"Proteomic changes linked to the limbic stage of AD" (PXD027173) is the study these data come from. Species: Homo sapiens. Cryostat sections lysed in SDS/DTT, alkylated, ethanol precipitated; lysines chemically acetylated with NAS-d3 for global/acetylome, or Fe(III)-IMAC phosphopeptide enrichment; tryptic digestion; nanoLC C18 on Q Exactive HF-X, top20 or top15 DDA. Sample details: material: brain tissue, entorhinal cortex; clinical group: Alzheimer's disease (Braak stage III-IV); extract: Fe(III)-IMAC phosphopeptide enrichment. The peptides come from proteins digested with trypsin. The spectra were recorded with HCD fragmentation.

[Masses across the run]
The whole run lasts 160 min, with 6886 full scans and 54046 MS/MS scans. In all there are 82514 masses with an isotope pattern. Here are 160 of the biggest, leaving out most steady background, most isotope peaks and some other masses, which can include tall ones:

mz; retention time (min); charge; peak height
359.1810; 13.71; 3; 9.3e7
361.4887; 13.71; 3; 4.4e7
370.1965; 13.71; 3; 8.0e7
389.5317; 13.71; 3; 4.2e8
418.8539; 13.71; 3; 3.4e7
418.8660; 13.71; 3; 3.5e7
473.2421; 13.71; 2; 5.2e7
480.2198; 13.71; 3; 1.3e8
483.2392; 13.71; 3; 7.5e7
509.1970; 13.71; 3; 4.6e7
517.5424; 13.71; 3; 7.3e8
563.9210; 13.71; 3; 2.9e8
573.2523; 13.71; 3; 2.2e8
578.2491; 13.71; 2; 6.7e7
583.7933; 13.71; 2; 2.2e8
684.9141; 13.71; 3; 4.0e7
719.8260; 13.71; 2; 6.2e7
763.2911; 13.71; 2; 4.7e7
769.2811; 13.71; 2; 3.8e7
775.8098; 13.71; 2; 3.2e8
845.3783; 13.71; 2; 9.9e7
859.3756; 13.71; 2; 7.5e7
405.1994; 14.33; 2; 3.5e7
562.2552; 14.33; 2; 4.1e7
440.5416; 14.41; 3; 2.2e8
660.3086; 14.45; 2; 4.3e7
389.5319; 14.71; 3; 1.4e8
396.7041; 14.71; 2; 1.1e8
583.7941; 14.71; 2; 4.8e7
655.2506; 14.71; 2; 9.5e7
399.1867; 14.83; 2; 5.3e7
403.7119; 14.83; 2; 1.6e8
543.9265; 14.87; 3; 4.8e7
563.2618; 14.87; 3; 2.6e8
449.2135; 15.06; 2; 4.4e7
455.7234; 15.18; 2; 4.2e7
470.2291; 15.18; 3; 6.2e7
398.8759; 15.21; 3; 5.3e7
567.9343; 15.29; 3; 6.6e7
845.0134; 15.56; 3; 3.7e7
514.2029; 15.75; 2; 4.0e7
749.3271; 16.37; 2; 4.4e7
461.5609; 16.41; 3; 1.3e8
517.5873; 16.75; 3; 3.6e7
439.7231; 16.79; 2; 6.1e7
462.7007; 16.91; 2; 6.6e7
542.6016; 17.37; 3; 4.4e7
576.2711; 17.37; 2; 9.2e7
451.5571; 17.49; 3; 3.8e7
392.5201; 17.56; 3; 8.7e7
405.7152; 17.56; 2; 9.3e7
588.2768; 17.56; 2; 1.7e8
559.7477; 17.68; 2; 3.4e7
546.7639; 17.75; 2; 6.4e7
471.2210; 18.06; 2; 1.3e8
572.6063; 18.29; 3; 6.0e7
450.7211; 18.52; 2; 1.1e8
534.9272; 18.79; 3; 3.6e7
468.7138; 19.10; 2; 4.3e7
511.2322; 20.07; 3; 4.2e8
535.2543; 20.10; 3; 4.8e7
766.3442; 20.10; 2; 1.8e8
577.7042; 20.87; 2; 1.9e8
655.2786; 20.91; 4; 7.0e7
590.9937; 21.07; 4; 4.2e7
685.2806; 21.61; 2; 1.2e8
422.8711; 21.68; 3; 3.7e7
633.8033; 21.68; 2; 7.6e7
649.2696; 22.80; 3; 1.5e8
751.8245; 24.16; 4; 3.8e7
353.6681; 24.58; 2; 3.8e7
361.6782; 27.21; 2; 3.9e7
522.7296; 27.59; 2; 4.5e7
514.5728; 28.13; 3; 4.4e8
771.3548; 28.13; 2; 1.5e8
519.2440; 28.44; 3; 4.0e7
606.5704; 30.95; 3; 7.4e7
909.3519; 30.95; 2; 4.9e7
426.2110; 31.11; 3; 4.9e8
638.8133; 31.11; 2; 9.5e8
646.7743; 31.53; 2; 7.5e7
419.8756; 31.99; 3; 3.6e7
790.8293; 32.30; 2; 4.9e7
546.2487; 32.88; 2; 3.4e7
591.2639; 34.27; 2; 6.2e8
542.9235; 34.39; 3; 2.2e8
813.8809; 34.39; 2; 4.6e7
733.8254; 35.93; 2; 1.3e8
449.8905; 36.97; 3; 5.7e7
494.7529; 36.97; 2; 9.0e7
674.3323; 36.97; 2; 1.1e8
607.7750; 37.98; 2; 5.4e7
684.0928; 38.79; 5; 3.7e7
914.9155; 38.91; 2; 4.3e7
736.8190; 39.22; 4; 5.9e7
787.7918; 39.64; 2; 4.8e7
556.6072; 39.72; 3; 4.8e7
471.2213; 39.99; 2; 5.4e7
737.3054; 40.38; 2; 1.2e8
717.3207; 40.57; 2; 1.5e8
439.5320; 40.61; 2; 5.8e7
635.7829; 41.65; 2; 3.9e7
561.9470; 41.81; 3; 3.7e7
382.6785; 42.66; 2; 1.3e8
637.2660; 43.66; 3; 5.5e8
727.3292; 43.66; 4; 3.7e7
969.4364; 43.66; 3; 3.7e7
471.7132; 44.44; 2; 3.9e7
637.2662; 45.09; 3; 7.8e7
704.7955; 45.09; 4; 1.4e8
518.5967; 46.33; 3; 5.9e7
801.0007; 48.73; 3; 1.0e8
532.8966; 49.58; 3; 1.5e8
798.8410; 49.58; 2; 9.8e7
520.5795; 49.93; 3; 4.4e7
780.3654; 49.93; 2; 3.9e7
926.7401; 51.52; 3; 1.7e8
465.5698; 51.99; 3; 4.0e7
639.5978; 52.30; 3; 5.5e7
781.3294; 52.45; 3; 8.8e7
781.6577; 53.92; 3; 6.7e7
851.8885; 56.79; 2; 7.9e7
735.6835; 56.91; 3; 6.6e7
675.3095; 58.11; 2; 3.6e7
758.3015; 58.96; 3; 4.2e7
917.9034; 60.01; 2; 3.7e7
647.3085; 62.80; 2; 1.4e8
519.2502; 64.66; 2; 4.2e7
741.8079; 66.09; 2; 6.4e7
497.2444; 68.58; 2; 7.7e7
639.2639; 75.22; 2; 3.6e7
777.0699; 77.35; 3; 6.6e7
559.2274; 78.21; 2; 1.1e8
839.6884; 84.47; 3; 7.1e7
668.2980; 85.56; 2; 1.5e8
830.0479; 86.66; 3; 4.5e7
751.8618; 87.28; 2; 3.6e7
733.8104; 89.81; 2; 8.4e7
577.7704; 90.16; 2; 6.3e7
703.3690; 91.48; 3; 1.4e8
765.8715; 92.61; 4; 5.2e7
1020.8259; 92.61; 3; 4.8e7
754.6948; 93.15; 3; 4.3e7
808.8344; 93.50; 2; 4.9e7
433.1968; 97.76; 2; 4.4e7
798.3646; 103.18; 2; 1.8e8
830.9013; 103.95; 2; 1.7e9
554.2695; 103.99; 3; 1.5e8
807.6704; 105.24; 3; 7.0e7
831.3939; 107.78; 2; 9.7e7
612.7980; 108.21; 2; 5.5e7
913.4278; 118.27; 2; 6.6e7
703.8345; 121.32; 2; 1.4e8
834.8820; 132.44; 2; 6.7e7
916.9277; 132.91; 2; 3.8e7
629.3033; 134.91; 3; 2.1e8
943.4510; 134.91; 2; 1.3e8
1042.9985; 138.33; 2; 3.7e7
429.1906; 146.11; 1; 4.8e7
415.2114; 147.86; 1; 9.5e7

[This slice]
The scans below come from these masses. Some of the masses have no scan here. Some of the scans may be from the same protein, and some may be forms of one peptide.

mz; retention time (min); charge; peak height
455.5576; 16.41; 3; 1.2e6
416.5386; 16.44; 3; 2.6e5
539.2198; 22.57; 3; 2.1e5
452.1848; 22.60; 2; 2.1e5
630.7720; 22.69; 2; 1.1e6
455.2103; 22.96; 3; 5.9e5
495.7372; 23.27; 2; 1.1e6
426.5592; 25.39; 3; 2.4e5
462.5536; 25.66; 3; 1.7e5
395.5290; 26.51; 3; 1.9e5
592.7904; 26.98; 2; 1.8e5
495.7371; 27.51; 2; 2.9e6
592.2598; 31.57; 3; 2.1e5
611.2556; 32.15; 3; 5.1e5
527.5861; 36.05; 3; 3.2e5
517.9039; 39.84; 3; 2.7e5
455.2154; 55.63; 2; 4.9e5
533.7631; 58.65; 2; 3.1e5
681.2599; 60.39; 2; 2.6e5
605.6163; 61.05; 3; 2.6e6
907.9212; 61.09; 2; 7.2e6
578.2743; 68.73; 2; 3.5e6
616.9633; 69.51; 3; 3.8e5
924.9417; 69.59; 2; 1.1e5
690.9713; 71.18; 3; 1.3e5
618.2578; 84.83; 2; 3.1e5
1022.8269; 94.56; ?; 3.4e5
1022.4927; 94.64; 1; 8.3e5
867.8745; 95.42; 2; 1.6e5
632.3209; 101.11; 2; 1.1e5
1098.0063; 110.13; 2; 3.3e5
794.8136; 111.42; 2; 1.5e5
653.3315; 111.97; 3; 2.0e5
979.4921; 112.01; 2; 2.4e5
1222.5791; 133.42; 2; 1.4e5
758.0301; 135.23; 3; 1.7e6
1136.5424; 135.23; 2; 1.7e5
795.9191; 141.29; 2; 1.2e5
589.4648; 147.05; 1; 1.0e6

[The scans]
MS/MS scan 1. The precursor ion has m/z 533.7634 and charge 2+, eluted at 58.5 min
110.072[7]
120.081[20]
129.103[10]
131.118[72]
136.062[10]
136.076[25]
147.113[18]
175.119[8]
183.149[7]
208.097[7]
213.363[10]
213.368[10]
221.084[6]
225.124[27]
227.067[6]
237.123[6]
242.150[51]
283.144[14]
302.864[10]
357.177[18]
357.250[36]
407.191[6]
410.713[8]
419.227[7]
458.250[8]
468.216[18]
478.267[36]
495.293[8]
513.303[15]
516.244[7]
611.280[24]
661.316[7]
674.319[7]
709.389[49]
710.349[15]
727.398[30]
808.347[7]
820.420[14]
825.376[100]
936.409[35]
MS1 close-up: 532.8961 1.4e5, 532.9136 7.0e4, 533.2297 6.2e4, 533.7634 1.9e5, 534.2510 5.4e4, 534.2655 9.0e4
Interpretation: LQDVSS[+79.9663]PLK [75%]; LQDVS[+79.9663]SPLK [20%]
Source protein: Docking protein 5 (DOK5, Q9P104)
Fragment ions (best match):
mz,ion
129.10,y1-H2O
147.11,y1
225.12,b2-NH3
242.15,b2
357.18,b3
357.25,y3
468.22,y8-H2O++
513.30,y5-H3PO4
611.28,y5
710.35,y6
727.40,y7-H3PO4
808.35,y7-NH3
825.38,y7
936.41,y8-NH3

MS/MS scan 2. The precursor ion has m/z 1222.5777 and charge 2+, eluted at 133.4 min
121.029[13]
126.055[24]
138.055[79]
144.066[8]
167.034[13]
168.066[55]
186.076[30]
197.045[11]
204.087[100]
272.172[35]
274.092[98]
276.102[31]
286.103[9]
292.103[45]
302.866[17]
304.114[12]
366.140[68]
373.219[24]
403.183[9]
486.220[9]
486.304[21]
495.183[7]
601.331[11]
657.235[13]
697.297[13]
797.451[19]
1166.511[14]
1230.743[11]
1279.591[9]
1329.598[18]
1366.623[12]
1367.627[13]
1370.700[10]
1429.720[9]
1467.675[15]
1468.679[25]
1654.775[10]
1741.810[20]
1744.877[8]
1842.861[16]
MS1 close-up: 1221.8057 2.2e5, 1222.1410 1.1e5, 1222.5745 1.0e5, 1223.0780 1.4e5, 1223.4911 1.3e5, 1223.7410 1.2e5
Interpretation: SSEVSLTSSVTSLDSS[+79.9663]PVDLTPR [80%]; SSEVSLTSSVTSLDS[+79.9663]SPVDLTPR [15%]
Source protein: 5'-AMP-activated protein kinase catalytic subunit alpha-1 (PRKAA1, Q13131)
Fragment ions (best match):
mz,ion
272.17,y2
286.10,b3-H2O
304.11,b3
373.22,y3
403.18,b4
486.30,y4
601.33,y5
797.45,y7
1166.51,y10
1279.59,y11
1366.62,y12
1367.63,y12 M+1
1467.68,y13
1468.68,y13 M+1

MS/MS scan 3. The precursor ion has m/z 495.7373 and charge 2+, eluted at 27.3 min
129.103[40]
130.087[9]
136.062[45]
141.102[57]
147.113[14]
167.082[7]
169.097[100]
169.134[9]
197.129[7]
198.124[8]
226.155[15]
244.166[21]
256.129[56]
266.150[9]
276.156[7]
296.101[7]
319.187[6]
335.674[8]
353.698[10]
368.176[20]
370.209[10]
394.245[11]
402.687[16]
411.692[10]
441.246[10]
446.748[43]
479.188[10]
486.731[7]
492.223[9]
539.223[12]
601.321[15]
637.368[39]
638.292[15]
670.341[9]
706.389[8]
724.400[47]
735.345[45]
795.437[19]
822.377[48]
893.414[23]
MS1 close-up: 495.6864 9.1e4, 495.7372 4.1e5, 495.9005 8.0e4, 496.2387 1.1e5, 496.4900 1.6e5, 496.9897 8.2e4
Interpretation: PASPVAGS[+79.9663]PK [99%]
Source protein: Bifunctional coenzyme A synthase (COASY, Q13057)
Fragment ions:
mz,ion
129.10,y1-H2O
130.09,y1-NH3
141.10,a2
147.11,y1
169.10,b2
169.13,internal PV-CO
197.13,internal PV
226.16,y2-H2O
244.17,y2
256.13,b3
319.19,y7-H3PO4++
368.18,y7++
370.21,y4-H3PO4
402.69,y8-H2O++
411.69,y8++
441.25,y5-H3PO4
446.75,precursor-H3PO4++
486.73,precursor-H2O++
539.22,y5
637.37,y7-H3PO4
638.29,y6
724.40,y8-H3PO4
735.35,y7
795.44,y9-H3PO4
822.38,y8
893.41,y9

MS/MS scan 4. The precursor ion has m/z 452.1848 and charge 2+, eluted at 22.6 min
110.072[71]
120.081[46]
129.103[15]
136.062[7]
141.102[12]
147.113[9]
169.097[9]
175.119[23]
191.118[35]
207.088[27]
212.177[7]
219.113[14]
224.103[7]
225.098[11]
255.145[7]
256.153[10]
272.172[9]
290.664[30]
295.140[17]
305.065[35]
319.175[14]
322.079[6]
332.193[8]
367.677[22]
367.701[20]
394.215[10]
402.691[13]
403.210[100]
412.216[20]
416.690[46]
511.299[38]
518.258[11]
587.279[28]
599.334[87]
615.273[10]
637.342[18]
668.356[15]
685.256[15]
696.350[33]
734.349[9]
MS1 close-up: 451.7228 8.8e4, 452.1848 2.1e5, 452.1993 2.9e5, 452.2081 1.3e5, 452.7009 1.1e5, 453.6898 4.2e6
Interpretation: AFS[+79.9663]GEGQK [99%]
Source protein: UBX domain-containing protein 2B (UBXN2B, Q14CS0)
Fragment ions:
mz,ion
120.08,immonium F
129.10,y1-H2O
147.11,y1
191.12,a2
219.11,b2
332.19,y3
367.68,y7-H3PO4++
518.26,y5
587.28,y6-H3PO4
685.26,y6
734.35,y7-H3PO4

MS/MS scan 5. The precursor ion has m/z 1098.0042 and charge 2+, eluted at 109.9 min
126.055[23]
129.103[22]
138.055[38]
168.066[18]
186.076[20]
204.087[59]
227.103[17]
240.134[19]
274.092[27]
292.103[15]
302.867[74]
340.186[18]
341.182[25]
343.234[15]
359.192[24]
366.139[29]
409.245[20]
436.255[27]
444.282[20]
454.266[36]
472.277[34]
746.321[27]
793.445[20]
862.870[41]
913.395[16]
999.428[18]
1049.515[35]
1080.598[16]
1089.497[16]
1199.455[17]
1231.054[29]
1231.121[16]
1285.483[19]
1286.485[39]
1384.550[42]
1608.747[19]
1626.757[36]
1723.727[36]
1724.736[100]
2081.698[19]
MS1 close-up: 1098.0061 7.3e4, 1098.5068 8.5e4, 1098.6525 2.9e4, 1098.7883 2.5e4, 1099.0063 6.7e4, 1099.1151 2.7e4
Interpretation: LGSLTPEIVSTPSS[+79.9663]PEEEDK [50%]; LGSLTPEIVSTPS[+79.9663]SPEEEDK [25%]; LGSLTPEIVST[+79.9663]PSSPEEEDK [5%]; LGSLTPEIVS[+79.9663]TPSSPEEEDK [5%]
Source protein: UBX domain-containing protein 2B (UBXN2B, Q14CS0)
Fragment ions (best match):
mz,ion
129.10,y1-H2O
240.13,b3-H2O
340.19,internal PEI
359.19,internal GSLT
444.28,a5
454.27,b5-H2O
472.28,b5
746.32,y6
793.45,b8-H2O
999.43,y9-H3PO4
1080.60,b11-H2O
1089.50,precursor-NH3++
1285.48,y11
1384.55,y12
1723.73,y15

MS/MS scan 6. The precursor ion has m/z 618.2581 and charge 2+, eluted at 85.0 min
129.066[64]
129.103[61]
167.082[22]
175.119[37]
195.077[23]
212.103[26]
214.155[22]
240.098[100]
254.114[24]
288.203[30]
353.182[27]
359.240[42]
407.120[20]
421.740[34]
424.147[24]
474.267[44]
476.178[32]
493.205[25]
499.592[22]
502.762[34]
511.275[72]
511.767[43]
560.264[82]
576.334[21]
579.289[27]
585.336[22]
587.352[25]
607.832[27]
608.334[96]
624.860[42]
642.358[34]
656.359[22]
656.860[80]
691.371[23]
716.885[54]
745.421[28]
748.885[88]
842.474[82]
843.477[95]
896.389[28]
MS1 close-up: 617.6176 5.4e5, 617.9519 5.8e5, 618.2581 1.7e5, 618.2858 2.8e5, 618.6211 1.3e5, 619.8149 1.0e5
Interpretation: QLSS[+79.9663]GVS[+79.9663]EIR [50%]; QLS[+79.9663]SGVS[+79.9663]EIR [35%]
Source protein: Heat shock protein beta-1 (HSPB1, P04792)
Fragment ions (best match):
mz,ion
175.12,y1
214.16,a2
288.20,y2
585.34,y5-H3PO4
642.36,y6-H3PO4
896.39,y8-H3PO4

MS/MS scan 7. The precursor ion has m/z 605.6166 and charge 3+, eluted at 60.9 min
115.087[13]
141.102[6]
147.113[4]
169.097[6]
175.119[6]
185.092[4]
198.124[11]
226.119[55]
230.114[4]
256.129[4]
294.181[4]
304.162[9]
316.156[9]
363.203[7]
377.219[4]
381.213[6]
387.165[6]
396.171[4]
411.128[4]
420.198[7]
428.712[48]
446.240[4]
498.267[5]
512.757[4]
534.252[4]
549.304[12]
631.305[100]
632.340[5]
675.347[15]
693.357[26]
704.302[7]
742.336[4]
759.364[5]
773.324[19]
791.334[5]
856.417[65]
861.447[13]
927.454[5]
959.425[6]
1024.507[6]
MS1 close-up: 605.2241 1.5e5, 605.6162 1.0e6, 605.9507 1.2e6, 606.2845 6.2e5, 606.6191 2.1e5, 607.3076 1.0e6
Interpretation: TQT[+79.9663]PPVSPAPQPTEER [95%]
Source protein: Src substrate cortactin (CTTN, Q14247)
Fragment ions:
mz,ion
141.10,internal PA-CO
169.10,internal PA
175.12,y1
185.09,internal SP
198.12,internal PQ-CO
226.12,internal PQ
230.11,b2
256.13,internal SPA
294.18,internal PPV
304.16,y2
316.16,y5++
381.21,internal PPVS
411.13,b3
420.20,y7-NH3++
428.71,y7++
512.76,y9++
534.25,y4
549.30,internal PPVSPA
631.31,y5
693.36,b7-H3PO4
704.30,b6
742.34,y6-NH3
759.36,y6
773.32,b7-H2O
791.33,b7
856.42,y7
861.45,b9-H3PO4
927.45,y8
959.43,b9
1024.51,y9

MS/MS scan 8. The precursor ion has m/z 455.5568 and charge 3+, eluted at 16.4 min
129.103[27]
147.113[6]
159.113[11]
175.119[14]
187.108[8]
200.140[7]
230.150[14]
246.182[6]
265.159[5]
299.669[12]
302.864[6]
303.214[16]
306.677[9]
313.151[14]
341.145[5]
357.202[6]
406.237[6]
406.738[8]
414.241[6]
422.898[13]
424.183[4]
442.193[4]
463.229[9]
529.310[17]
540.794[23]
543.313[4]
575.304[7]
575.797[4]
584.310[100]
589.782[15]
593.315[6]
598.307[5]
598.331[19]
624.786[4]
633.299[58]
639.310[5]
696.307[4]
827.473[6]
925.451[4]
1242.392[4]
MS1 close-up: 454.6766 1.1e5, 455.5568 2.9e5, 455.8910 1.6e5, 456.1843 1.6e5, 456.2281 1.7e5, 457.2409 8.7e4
Interpretation: no reliable match

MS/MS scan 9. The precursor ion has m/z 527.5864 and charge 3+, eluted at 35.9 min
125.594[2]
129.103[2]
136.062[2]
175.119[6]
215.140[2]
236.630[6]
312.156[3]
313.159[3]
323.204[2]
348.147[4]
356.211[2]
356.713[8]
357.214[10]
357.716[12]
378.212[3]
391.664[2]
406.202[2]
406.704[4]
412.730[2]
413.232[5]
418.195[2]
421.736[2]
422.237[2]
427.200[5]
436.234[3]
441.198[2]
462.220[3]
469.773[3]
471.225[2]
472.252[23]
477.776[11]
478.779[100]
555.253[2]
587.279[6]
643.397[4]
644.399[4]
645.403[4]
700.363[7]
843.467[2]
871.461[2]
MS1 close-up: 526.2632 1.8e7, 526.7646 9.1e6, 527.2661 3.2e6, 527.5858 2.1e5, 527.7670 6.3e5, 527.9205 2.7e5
Interpretation: RKS[+79.9663]QDSVLDPAER [80%]; RKSQDS[+79.9663]VLDPAER [15%]
Source protein: Microtubule-actin cross-linking factor 1, isoforms 1/2/3/4/5 (MACF1, Q9UPN3)
Fragment ions (best match):
mz,ion
175.12,y1
236.63,y4++
348.15,b5++
391.66,b6++
441.20,b7++
472.25,y4
555.25,b9++
587.28,y5
700.36,y6

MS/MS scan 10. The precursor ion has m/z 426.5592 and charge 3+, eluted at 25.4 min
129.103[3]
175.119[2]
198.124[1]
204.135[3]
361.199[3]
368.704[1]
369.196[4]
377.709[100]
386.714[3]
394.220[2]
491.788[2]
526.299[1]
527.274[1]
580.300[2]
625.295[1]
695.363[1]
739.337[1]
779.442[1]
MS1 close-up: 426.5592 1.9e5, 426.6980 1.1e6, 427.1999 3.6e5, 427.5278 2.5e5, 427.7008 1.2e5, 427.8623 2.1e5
Interpretation: KS[+79.9663]PSRPILDGK [90%]
Source protein: Oligophrenin-1 (OPHN1, O60890)
Fragment ions:
mz,ion
129.10,y1-H2O
198.12,b2-H3PO4
204.14,y2
491.79,y9++
526.30,y10-H3PO4++

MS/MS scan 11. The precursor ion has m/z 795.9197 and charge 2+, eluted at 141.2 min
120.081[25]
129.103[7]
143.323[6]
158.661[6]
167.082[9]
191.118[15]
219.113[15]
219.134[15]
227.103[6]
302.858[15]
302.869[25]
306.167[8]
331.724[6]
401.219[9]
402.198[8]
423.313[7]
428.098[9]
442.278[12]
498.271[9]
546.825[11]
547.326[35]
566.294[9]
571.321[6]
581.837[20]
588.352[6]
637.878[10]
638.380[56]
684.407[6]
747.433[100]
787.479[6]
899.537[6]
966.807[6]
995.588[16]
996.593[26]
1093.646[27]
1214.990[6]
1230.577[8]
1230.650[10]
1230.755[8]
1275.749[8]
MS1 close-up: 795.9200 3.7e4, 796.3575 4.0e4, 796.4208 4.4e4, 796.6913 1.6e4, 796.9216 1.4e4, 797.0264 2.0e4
Interpretation: AFLS[+79.9663]PPTLLEGPLR [90%]
Source protein: Melanoma inhibitory activity protein 2 (MIA2, Q96PC5)
Fragment ions:
mz,ion
120.08,immonium F
191.12,a2
219.11,b2
401.22,b4-H3PO4
442.28,y4
498.27,b5-H3PO4
546.83,y10++
571.32,y5
637.88,y12-H3PO4++
684.41,y6
995.59,y9

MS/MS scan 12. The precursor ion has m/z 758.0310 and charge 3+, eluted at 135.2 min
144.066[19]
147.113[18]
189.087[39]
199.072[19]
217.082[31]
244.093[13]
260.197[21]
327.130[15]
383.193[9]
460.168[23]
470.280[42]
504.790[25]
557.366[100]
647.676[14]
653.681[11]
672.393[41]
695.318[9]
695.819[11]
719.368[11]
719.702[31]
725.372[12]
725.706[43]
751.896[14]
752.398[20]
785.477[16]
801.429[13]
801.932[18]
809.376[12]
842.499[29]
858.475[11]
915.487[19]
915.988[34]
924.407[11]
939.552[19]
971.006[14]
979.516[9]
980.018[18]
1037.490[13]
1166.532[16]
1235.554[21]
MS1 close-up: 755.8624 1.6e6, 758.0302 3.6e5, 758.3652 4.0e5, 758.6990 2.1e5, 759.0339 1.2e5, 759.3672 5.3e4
Interpretation: DTQDIVHDLES[+79.9663]PGIDPSIIK [99%]
Source protein: Microtubule-actin cross-linking factor 1, isoforms 1/2/3/4/5 (MACF1, Q9UPN3)
Fragment ions:
mz,ion
147.11,y1
189.09,a2
199.07,b2-H2O
217.08,b2
244.09,internal QD
260.20,y2
327.13,b3-H2O
383.19,internal PGID
460.17,b4
470.28,y9++
504.79,y10-H3PO4++
557.37,y5
672.39,y6
695.32,b13-H3PO4++
695.82,b13-H3PO4++ M+1
725.37,precursor-H3PO4+++
751.90,y14-H3PO4++
752.40,y14-H3PO4++ M+1
785.48,y7
801.43,y15-H3PO4++
801.93,y15-H3PO4++ M+1
809.38,b7
842.50,y8
915.49,y17-H3PO4++
915.99,y17-H3PO4++ M+1
924.41,b8
939.55,y9
979.52,y18-H3PO4++
980.02,y18-H3PO4++ M+1
1037.49,b9
1166.53,b10
1235.55,b11-H3PO4

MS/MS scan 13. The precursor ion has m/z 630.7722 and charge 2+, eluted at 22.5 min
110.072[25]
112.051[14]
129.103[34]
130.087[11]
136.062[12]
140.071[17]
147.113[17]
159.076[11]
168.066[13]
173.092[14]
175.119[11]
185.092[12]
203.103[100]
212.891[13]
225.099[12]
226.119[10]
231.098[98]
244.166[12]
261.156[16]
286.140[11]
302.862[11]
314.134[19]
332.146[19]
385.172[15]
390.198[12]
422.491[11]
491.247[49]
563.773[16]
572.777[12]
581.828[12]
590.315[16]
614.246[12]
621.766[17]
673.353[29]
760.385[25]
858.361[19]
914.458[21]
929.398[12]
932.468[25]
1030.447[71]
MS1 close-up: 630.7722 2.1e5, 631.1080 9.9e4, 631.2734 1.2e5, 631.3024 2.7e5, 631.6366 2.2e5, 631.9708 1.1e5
Interpretation: TETAST[+79.9663]VTENK [70%]; TETAS[+79.9663]TVTENK [30%]
Source protein: Tyrosine-protein phosphatase non-receptor type substrate 1 (SIRPA, P78324)
Fragment ions (best match):
mz,ion
129.10,y1-H2O
130.09,y1-NH3
147.11,y1
159.08,internal AS
173.09,internal TA
203.10,a2
231.10,b2
261.16,y2
314.13,b3-H2O
332.15,b3
385.17,b4-H2O
390.20,y3
491.25,y4
590.32,y5
621.77,precursor-H2O++
673.35,y6-H3PO4
760.39,y7-H3PO4
858.36,y7
929.40,y8
932.47,y9-H3PO4
1030.45,y9

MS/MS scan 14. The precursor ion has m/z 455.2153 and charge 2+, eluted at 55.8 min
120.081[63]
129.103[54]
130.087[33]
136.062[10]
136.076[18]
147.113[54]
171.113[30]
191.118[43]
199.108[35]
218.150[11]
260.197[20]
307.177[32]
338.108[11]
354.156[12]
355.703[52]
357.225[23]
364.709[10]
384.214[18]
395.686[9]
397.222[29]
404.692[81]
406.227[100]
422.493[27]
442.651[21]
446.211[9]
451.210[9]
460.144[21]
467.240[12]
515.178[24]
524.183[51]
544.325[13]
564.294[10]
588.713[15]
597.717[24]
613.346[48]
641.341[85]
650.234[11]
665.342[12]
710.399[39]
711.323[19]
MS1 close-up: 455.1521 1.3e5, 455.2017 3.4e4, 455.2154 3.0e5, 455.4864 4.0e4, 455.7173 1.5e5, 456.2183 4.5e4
Interpretation: TPS[+79.9663]FHIK [99%]
Source protein: Oligophrenin-1 (OPHN1, O60890)
Fragment ions:
mz,ion
120.08,immonium F
129.10,y1-H2O
130.09,y1-NH3
147.11,y1
171.11,a2
199.11,b2
260.20,y2
307.18,y5-H3PO4++
338.11,a3
355.70,y6-H3PO4++
395.69,y6-H2O++
404.69,y6++
406.23,precursor-H3PO4++
446.21,precursor-H2O++
544.33,y4
613.35,y5-H3PO4
650.23,b5
665.34,b6-H3PO4
710.40,y6-H3PO4
711.32,y5

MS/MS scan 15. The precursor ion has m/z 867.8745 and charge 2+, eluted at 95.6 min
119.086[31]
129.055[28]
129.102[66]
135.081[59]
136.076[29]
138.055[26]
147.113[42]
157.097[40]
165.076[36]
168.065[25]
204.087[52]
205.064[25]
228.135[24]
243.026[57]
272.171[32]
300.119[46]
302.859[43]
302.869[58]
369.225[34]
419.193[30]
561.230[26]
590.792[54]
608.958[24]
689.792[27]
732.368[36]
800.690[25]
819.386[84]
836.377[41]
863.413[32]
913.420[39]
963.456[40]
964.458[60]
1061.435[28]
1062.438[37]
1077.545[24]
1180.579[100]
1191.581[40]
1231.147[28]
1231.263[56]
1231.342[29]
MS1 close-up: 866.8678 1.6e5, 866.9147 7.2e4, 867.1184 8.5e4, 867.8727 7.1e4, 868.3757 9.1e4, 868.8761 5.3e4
Interpretation: SPDFNLTGSQS[+79.9663]NM[+15.9949]LK [30%]; SPDFNLTGS[+79.9663]QSNM[+15.9949]LK [30%]; SPDFNLT[+79.9663]GSQSNM[+15.9949]LK [25%]
Source protein: Glutamate receptor ionotropic, NMDA 2A (GRIN2A, Q12879)
Fragment ions (best match):
mz,ion
129.10,y1-H2O
147.11,y1
157.10,a2
300.12,b3
561.23,b5
963.46,y9-H3PO4
1061.44,y9

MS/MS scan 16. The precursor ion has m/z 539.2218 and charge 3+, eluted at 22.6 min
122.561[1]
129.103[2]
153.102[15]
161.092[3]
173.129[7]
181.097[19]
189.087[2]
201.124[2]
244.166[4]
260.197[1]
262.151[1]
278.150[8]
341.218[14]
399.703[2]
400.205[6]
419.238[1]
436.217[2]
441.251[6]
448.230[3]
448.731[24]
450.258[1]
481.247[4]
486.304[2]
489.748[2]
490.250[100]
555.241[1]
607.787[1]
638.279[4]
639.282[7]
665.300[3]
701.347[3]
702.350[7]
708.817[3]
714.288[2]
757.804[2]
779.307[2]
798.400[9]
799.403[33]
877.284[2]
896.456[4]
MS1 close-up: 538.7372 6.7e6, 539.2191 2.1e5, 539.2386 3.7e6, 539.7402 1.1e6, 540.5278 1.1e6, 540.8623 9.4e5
Interpretation: TSDDEVGS[+79.9663]PKEESR [85%]
Source protein: Aftiphilin (AFTPH, Q6ULP2)
Fragment ions:
mz,ion
161.09,a2
189.09,b2
262.15,y2
436.22,y8-H3PO4++
607.79,y11-H3PO4++
665.30,y12-H3PO4++
708.82,y13-H3PO4++
714.29,y12++
757.80,y13++

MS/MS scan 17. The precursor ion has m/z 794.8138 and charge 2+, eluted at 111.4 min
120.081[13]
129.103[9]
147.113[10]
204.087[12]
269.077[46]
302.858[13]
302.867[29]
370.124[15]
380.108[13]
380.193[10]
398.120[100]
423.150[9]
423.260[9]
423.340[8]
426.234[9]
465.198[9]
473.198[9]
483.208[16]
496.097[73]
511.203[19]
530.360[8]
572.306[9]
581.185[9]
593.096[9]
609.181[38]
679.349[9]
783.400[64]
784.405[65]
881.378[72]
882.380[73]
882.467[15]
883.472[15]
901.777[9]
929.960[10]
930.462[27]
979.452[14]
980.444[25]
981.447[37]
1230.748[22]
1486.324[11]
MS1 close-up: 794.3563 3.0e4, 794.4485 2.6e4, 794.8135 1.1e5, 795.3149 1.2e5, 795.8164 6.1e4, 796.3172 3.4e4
Interpretation: not identified

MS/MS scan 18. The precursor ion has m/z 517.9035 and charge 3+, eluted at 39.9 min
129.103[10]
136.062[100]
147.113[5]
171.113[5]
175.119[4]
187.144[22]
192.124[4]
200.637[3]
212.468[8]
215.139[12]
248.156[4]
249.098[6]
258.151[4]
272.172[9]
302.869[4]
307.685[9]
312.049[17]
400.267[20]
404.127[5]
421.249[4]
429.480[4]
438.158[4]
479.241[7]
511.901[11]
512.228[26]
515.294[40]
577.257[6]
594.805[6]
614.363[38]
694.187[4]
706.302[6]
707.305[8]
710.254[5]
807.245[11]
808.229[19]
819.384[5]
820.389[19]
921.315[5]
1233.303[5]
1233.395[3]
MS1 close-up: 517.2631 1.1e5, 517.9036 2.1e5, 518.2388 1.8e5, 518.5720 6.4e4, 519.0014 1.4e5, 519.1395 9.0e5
Interpretation: QHS[+79.9663]YDNIVDKPR [90%]; QHSY[+79.9663]DNIVDKPR [10%]
Source protein: Glutamate receptor ionotropic, NMDA 2A (GRIN2A, Q12879)
Fragment ions (best match):
mz,ion
175.12,y1
192.12,y3-NH3++
200.64,y3++
249.10,b2-NH3
258.15,y4++
272.17,y2
307.69,y5++
400.27,y3
404.13,b6-H2O++
421.25,y7++
511.90,precursor-H2O+++
512.23,precursor-NH3+++
515.29,y4
594.81,y10-H3PO4++
614.36,y5
694.19,b5-NH3
807.25,b6-H2O
808.23,b6-NH3
921.32,b7-NH3

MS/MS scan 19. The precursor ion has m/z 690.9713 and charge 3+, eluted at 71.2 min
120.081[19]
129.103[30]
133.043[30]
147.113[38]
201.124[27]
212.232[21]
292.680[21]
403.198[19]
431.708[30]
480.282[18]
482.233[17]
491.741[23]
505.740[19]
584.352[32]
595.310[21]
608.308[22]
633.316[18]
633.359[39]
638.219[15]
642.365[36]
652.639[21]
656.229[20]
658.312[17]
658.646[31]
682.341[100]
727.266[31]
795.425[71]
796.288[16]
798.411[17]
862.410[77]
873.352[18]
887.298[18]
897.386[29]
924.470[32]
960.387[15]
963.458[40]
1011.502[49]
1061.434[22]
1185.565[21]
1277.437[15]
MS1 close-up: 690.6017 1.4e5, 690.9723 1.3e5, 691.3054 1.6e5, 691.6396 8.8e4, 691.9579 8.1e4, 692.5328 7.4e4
Interpretation: KKS[+79.9663]PDFNLTGS[+79.9663]QSNM[+15.9949]LK [85%]
Source protein: Glutamate receptor ionotropic, NMDA 2A (GRIN2A, Q12879)
Fragment ions:
mz,ion
120.08,immonium F
129.10,b2++
147.11,y1
403.20,y7-H3PO4++
431.71,y8-H3PO4++
482.23,y9-H3PO4++
505.74,b8++
608.31,y5
658.31,precursor-H3PO4+++
658.65,precursor-H3PO4+++ M+1
862.41,y8-H3PO4
897.39,b7
960.39,y8
963.46,y9-H3PO4
1061.43,y9

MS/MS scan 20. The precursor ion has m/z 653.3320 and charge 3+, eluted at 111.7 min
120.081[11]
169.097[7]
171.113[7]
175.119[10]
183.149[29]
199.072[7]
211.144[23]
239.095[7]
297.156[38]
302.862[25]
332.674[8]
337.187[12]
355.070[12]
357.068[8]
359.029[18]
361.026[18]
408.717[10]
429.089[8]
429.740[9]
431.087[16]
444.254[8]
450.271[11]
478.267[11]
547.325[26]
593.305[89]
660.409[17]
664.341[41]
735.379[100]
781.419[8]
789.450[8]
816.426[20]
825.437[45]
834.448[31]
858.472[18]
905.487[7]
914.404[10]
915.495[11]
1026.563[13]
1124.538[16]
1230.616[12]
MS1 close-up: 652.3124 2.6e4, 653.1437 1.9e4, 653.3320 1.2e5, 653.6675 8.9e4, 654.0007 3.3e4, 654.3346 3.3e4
Interpretation: PLPPAAIES[+79.9663]PAVAAPAYSR [99%]
Source protein: Heat shock protein beta-1 (HSPB1, P04792)
Fragment ions:
mz,ion
169.10,internal PA
171.11,internal AV
175.12,y1
183.15,a2
211.14,b2
297.16,y5++
332.67,y6++
337.19,internal PPAA
450.27,internal PPAAI
547.33,b6
593.31,y5
660.41,b7
664.34,y6
735.38,y7
789.45,b8
825.44,y17-H3PO4++
834.45,y8
858.47,b9-H3PO4
905.49,y9
1026.56,b11-H3PO4
1124.54,b11

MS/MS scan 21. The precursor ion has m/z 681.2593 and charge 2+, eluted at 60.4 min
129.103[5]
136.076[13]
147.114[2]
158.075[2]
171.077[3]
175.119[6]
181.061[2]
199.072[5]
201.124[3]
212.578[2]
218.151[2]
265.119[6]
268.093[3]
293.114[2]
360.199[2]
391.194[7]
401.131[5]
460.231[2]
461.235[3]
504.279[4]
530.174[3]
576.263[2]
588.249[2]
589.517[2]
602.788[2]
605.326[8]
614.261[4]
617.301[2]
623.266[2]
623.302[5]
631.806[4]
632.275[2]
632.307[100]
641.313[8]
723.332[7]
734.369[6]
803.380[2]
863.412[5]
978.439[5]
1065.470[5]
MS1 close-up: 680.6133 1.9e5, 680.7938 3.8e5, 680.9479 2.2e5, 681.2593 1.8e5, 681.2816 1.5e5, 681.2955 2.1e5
Interpretation: [+42.0106]-S[+79.9663]SSDEETLSER [60%]; [+42.0106]-SS[+79.9663]SDEETLSER [35%]
Source protein: Microtubule-actin cross-linking factor 1, isoforms 1/2/3/4/5 (MACF1, Q9UPN3)
Fragment ions (best match):
mz,ion
175.12,y1
199.07,b2-H3PO4
391.19,y3
401.13,b4-H3PO4
504.28,y4
530.17,b5-H3PO4
605.33,y5
632.28,precursor-H3PO4++
734.37,y6
863.41,y7
978.44,y8
1065.47,y9

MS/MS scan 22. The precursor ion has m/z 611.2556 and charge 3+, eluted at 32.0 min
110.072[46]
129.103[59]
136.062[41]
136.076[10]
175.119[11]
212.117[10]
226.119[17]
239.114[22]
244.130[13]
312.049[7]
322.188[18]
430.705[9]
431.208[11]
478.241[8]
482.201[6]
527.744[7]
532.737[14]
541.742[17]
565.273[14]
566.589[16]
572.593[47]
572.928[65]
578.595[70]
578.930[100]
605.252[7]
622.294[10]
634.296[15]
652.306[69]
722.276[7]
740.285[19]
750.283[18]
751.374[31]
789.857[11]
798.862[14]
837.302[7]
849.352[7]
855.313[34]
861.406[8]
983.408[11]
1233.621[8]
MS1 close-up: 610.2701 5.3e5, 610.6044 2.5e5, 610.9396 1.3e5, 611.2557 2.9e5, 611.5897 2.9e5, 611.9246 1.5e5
Interpretation: HTENEEDKVSSSS[+79.9663]FR [65%]; HTENEEDKVSSS[+79.9663]SFR [30%]
Source protein: Bifunctional coenzyme A synthase (COASY, Q13057)
Fragment ions (best match):
mz,ion
110.07,immonium H
175.12,y1
239.11,b2
244.13,internal DK
322.19,y2
478.24,y4-H3PO4
482.20,b4
532.74,b9-H2O++
541.74,b9++
565.27,y5-H3PO4
578.60,precursor-H3PO4+++
578.93,precursor-H3PO4+++ M+1
605.25,precursor-H2O+++
652.31,y6-H3PO4
722.28,b6-H2O
740.29,b6
750.28,y6
751.37,y7-H3PO4
798.86,y14-H3PO4++
837.30,b7-H2O
849.35,y7
855.31,b7
983.41,b8

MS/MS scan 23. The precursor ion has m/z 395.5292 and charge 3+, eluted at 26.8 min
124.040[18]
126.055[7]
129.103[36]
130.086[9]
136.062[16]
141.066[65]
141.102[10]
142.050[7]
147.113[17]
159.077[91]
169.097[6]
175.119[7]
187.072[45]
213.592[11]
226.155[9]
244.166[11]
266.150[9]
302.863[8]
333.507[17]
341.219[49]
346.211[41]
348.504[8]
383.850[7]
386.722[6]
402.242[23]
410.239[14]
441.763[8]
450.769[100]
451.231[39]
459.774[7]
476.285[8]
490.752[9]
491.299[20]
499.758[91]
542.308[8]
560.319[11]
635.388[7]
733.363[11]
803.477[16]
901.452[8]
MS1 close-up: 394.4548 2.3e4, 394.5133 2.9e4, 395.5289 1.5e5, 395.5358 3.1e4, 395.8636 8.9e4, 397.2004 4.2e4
Interpretation: GEPPAPKS[+79.9663]PPK [99%]
Source protein: Formin-like protein 1 (FMNL1, O95466)
Fragment ions:
mz,ion
129.10,y1-H2O
130.09,y1-NH3
141.10,internal PA-CO
147.11,y1
159.08,a2
169.10,internal PA
187.07,b2
226.16,y2-H2O
244.17,y2
266.15,internal PPA
333.51,y9+++
341.22,y3
402.24,y8-H3PO4++
410.24,y4-H3PO4
450.77,y9-H3PO4++
451.23,y8++
490.75,y9-H2O++
491.30,internal PPAPK
499.76,y9++
635.39,y6-H3PO4
733.36,y6
803.48,y8-H3PO4
901.45,y8

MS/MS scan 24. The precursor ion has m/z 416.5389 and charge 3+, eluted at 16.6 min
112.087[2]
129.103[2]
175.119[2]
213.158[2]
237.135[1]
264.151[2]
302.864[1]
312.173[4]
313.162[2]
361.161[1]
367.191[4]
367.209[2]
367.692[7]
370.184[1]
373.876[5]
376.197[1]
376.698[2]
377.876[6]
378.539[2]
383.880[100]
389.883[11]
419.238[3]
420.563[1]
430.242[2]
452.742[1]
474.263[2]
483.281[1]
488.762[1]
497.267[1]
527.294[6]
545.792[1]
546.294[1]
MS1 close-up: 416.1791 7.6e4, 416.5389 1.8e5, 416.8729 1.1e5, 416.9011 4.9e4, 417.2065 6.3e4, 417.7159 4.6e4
Interpretation: RS[+79.9663]SGPRPPSAR [50%]; RSS[+79.9663]GPRPPSAR [45%]
Source protein: UBX domain-containing protein 2B (UBXN2B, Q14CS0)
Fragment ions (best match):
mz,ion
112.09,immonium R-NH3
175.12,y1
264.15,y5++
312.17,b6-H3PO4++
313.16,b3-H3PO4
361.16,b6++
370.18,b4-H3PO4
383.88,precursor-H3PO4+++
419.24,y8++
430.24,y4
452.74,b9-H3PO4++
497.27,y10-H3PO4++
527.29,y5

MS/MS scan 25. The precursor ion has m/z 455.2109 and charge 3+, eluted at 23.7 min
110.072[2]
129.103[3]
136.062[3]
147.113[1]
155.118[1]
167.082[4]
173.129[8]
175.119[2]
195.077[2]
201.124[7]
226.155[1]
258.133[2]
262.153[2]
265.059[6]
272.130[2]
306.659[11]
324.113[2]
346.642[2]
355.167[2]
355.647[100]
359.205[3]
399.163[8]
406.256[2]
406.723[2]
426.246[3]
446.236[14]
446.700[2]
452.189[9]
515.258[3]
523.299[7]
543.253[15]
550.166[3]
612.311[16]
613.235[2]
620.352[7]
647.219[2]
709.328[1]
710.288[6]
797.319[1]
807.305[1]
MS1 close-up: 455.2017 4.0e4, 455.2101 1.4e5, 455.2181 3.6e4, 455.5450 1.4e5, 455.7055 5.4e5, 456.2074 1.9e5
Interpretation: HSSS[+79.9663]APPPPPPGR [55%]; HS[+79.9663]SSAPPPPPPGR [25%]; HSS[+79.9663]SAPPPPPPGR [15%]
Source protein: WAS/WASL-interacting protein family member 2 (WIPF2, Q8TF74)
Fragment ions (best match):
mz,ion
110.07,immonium H
175.12,y1
262.15,y5++
324.11,b6++
359.21,y7++
426.25,y4
452.19,b5-H3PO4
523.30,y5
550.17,b5
620.35,y6
647.22,b6

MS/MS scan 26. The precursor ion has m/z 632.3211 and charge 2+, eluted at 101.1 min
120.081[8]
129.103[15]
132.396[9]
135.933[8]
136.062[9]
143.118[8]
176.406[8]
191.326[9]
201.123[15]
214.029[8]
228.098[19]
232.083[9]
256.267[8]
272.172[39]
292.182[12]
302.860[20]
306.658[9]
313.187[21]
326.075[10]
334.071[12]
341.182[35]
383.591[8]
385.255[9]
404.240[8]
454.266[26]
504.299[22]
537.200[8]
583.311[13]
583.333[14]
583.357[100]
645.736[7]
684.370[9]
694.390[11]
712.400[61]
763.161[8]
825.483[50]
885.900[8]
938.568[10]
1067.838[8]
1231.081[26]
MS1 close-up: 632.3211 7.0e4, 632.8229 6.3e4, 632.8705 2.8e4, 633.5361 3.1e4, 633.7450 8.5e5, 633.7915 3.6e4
Interpretation: TGS[+79.9663]LIEPTIPR [90%]; T[+79.9663]GSLIEPTIPR [5%]
Source protein: Liprin-alpha-2 (PPFIA2, O75334)
Fragment ions (best match):
mz,ion
228.10,b3-H3PO4
272.17,y2
292.18,y5++
326.08,b3
341.18,b4-H3PO4
385.26,y3
404.24,y7-H2O++
454.27,b5-H3PO4
504.30,y9-H3PO4++
583.31,b6-H3PO4
583.33,precursor-H3PO4++
583.36,y5
694.39,y6-H2O
712.40,y6
825.48,y7
938.57,y8

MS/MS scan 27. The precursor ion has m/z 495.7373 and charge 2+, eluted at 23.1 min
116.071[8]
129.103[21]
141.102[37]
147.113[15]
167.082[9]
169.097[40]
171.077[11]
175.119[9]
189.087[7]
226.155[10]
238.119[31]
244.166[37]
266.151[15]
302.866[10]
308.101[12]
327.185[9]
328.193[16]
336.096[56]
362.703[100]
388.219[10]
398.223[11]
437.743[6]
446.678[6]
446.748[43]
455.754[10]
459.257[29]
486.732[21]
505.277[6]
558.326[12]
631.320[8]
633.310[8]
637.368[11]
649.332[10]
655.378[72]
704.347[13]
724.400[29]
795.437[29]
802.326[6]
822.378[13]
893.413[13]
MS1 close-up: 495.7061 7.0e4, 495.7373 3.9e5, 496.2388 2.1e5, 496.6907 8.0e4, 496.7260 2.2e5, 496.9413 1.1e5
The same precursor as scan 3, but 4 min earlier. A modification may sit on another residue here, which would move the fragments between the two sites. Shared peaks include that scan's b2, y1, y2, y8 and y9.
Interpretation: PAS[+79.9663]PVAGSPK [99%]
Source protein: Bifunctional coenzyme A synthase (COASY, Q13057)
Fragment ions:
mz,ion
129.10,y1-H2O
141.10,a2
147.11,y1
169.10,b2
226.16,y2-H2O
238.12,b3-H3PO4
244.17,y2
308.10,a3
328.19,y7++
336.10,b3
362.70,y8-H3PO4++
388.22,y4
398.22,y9-H3PO4++
446.75,precursor-H3PO4++
459.26,y5
486.73,precursor-H2O++
505.28,b6-H3PO4
558.33,y6
637.37,y7-H2O
649.33,b8-H3PO4
655.38,y7
724.40,y8-H3PO4
795.44,y9-H3PO4
822.38,y8
893.41,y9

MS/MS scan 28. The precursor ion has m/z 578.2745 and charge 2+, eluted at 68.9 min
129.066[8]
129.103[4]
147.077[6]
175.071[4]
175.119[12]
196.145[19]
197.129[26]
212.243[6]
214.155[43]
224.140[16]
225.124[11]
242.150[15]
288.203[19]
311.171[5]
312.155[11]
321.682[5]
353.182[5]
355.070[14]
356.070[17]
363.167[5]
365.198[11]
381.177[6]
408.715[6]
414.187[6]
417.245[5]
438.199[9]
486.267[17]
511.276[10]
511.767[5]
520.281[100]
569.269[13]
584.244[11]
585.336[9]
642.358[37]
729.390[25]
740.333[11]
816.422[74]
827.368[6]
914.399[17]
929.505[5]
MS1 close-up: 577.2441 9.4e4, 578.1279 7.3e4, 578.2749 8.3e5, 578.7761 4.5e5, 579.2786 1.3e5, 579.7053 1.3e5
Interpretation: QLSSGVS[+79.9663]EIR [99%]
Source protein: Heat shock protein beta-1 (HSPB1, P04792)
Fragment ions:
mz,ion
147.08,internal SS-CO
175.07,internal SS
175.12,y1
214.16,a2
224.14,b2-H2O
225.12,b2-NH3
242.15,b2
288.20,y2
311.17,b3-H2O
312.16,b3-NH3
321.68,y6-H3PO4++
365.20,y7-H3PO4++
408.72,y8-H3PO4++
414.19,y7++
417.25,y3
486.27,y4-H3PO4
569.27,precursor-H2O++
584.24,y4
585.34,y5-H3PO4
642.36,y6-H3PO4
729.39,y7-H3PO4
740.33,y6
816.42,y8-H3PO4
827.37,y7
914.40,y8
929.51,y9-H3PO4

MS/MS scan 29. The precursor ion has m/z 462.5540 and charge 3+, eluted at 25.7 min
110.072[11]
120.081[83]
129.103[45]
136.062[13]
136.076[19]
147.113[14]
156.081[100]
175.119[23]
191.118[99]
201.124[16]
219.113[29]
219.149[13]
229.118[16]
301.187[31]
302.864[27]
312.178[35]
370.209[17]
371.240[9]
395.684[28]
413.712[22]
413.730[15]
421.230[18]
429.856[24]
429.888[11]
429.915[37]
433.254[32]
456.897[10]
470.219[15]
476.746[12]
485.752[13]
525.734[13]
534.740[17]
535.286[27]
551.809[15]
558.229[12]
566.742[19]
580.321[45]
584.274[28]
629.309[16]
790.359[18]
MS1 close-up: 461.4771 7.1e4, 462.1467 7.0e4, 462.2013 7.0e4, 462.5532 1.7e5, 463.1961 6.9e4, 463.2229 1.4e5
Interpretation: AFVESQQKS[+79.9663]PGK [95%]
Source protein: Microtubule-actin cross-linking factor 1, isoforms 1/2/3/4/5 (MACF1, Q9UPN3)
Fragment ions:
mz,ion
120.08,immonium F
129.10,y1-H2O
147.11,y1
191.12,a2
201.12,internal VE-CO
219.11,b2
229.12,internal VE
301.19,y3
370.21,y4-H3PO4
421.23,y8-H3PO4++
470.22,y8++
485.75,y9-H3PO4++
525.73,y9-H2O++
534.74,y9++
535.29,y10-H3PO4++
584.27,y10++

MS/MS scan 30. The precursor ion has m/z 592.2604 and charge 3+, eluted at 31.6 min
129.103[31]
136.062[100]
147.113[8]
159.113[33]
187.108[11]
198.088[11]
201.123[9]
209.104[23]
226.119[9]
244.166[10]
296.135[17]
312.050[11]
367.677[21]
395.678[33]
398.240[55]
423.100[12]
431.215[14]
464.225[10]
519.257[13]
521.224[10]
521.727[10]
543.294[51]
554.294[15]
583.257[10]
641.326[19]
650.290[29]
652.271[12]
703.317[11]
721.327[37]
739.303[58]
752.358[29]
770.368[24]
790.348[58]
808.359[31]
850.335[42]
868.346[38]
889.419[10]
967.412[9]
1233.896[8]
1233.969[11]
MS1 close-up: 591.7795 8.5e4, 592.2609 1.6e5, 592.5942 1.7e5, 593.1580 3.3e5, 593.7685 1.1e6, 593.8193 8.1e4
Interpretation: AHSPAEGASVESSS[+79.9663]PGPK [90%]; AHSPAEGASVESS[+79.9663]SPGPK [10%]
Source protein: Folliculin (FLCN, Q8NFG4)
Fragment ions (best match):
mz,ion
129.10,y1-H2O
147.11,y1
159.11,internal SV-CO
187.11,internal SV
209.10,b2
244.17,y2
296.14,b3
395.68,b9-H2O++
398.24,y4
464.23,b5
554.29,y6-H3PO4
641.33,y7-H3PO4
650.29,b7
652.27,y6
703.32,b8-H2O
721.33,b8
739.30,y7
770.37,y8-H3PO4
790.35,b9-H2O
808.36,b9
850.34,y8-H2O
868.35,y8
889.42,b10-H2O
967.41,y9

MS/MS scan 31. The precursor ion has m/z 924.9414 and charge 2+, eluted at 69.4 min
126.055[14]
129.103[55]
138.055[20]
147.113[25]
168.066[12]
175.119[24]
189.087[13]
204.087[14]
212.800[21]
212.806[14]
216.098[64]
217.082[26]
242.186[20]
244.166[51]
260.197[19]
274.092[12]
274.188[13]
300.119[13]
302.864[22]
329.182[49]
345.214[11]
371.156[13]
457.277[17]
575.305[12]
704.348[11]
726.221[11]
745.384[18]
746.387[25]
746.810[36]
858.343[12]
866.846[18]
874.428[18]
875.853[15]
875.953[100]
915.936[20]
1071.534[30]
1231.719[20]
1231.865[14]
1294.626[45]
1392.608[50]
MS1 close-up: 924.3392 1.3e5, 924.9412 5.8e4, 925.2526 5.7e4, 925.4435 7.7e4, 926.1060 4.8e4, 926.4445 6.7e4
Interpretation: TNLKPGS[+79.9663]PSDLENATPK [98%]
Source protein: Synaptotagmin-4 (SYT4, Q9H2B2)
Fragment ions:
mz,ion
129.10,y1-H2O
147.11,y1
216.10,b2
242.19,internal LK
244.17,y2
300.12,internal PSD
329.18,b3
345.21,y3
457.28,b4
875.95,precursor-H3PO4++
915.94,precursor-H2O++
1071.53,y10
1294.63,y13-H3PO4
1392.61,y13

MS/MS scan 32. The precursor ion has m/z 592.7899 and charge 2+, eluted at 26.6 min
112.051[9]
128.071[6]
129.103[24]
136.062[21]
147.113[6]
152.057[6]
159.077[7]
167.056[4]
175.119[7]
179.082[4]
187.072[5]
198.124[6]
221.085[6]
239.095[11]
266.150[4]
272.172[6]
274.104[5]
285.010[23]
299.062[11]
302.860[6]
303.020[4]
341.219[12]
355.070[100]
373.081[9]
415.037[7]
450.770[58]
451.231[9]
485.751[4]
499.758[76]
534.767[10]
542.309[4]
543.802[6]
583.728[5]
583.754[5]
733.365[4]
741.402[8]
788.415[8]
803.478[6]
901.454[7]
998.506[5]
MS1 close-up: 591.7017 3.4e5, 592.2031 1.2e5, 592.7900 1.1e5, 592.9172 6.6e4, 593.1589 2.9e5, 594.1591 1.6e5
Same neutral mass as scan 23, in a different charge state and at about the same time. The peaks in common include scan 23's b2, y1, y3, y6, y8, y8++ and y9++.
Interpretation: GEPPAPKS[+79.9663]PPK [99%]
Source protein: Formin-like protein 1 (FMNL1, O95466)
Fragment ions:
mz,ion
129.10,y1-H2O
147.11,y1
159.08,a2
187.07,b2
266.15,internal PPA
341.22,y3
450.77,y9-H3PO4++
451.23,y8++
499.76,y9++
543.80,precursor-H3PO4++
733.37,y6
803.48,y8-H3PO4
901.45,y8
998.51,y9

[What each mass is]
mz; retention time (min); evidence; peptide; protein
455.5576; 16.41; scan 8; not assigned; -
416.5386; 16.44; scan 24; RS[+79.9663]SGPRPPSAR (site uncertain); UBXN2B
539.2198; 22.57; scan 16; TSDDEVGS[+79.9663]PKEESR; AFTPH
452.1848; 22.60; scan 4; AFS[+79.9663]GEGQK; UBXN2B
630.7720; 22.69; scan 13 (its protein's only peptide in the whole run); TETAST[+79.9663]VTENK (site uncertain); SIRPA (rests on one peptide)
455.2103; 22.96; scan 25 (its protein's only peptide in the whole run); HSSS[+79.9663]APPPPPPGR (site uncertain); WIPF2 (rests on one peptide)
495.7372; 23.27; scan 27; PAS[+79.9663]PVAGSPK; COASY
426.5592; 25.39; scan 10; KS[+79.9663]PSRPILDGK; OPHN1
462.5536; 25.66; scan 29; AFVESQQKS[+79.9663]PGK; MACF1
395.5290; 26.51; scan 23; GEPPAPKS[+79.9663]PPK; FMNL1
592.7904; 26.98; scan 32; GEPPAPKS[+79.9663]PPK; FMNL1
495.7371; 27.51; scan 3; PASPVAGS[+79.9663]PK; COASY
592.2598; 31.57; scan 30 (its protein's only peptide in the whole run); AHSPAEGASVESSS[+79.9663]PGPK (site uncertain); FLCN (rests on one peptide)
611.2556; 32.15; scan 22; HTENEEDKVSSSS[+79.9663]FR (site uncertain); COASY
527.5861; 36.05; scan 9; RKS[+79.9663]QDSVLDPAER (site uncertain); MACF1
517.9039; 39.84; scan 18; QHS[+79.9663]YDNIVDKPR (site uncertain); GRIN2A
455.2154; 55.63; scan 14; TPS[+79.9663]FHIK; OPHN1
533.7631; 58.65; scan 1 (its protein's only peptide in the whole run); LQDVSS[+79.9663]PLK (site uncertain); DOK5 (rests on one peptide)
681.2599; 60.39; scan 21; [+42.0106]-S[+79.9663]SSDEETLSER (site uncertain); MACF1
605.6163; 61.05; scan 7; TQT[+79.9663]PPVSPAPQPTEER; CTTN
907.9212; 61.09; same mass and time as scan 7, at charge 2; TQT[+79.9663]PPVSPAPQPTEER; CTTN
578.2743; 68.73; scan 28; QLSSGVS[+79.9663]EIR; HSPB1
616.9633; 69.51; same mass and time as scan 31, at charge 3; TNLKPGS[+79.9663]PSDLENATPK; SYT4
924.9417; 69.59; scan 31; TNLKPGS[+79.9663]PSDLENATPK; SYT4
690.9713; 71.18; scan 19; KKS[+79.9663]PDFNLTGS[+79.9663]QSNM[+15.9949]LK; GRIN2A
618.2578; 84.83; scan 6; QLSS[+79.9663]GVS[+79.9663]EIR (site uncertain); HSPB1
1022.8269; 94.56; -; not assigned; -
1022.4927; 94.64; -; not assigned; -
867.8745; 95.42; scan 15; SPDFNLTGSQS[+79.9663]NM[+15.9949]LK (site uncertain); GRIN2A
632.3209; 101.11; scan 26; TGS[+79.9663]LIEPTIPR (site uncertain); PPFIA2
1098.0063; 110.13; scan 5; LGSLTPEIVSTPSS[+79.9663]PEEEDK (site uncertain); UBXN2B
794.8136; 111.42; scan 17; not assigned; -
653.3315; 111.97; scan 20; PLPPAAIES[+79.9663]PAVAAPAYSR; HSPB1
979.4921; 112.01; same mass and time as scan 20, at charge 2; PLPPAAIES[+79.9663]PAVAAPAYSR; HSPB1
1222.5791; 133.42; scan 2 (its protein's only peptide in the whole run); SSEVSLTSSVTSLDSS[+79.9663]PVDLTPR (site uncertain); PRKAA1 (rests on one peptide)
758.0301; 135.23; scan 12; DTQDIVHDLES[+79.9663]PGIDPSIIK; MACF1
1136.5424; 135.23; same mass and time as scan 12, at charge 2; DTQDIVHDLES[+79.9663]PGIDPSIIK; MACF1
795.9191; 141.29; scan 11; AFLS[+79.9663]PPTLLEGPLR; MIA2
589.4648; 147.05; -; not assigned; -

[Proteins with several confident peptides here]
- Scans 3, 22 and 27: 2 peptides of Bifunctional coenzyme A synthase (COASY, Q13057). These scans cover residues 176-185 and 323-337 of its 564 residues.
- Scans 4, 5 and 24: 3 peptides of UBX domain-containing protein 2B (UBXN2B, Q14CS0). These scans cover residues 15-25 and 214-241 of its 331 residues.
- Scans 6, 20 and 28: 2 peptides of Heat shock protein beta-1 (HSPB1, P04792). These scans cover residues 57-75 and 80-89 of its 205 residues.
- Scans 9, 12, 21 and 29: 4 peptides of Microtubule-actin cross-linking factor 1, isoforms 1/2/3/4/5 (MACF1, Q9UPN3). These scans cover residues 2-12, 55-67, 1359-1370 and 6022-6041 of its 7388 residues.
- Scans 10 and 14: 2 peptides of Oligophrenin-1 (OPHN1, O60890). These scans cover residues 651-661 and 701-707 of its 802 residues.
- Scans 15, 18 and 19: 3 peptides of Glutamate receptor ionotropic, NMDA 2A (GRIN2A, Q12879). These scans cover residues 880-896 and 1289-1300 of its 1464 residues.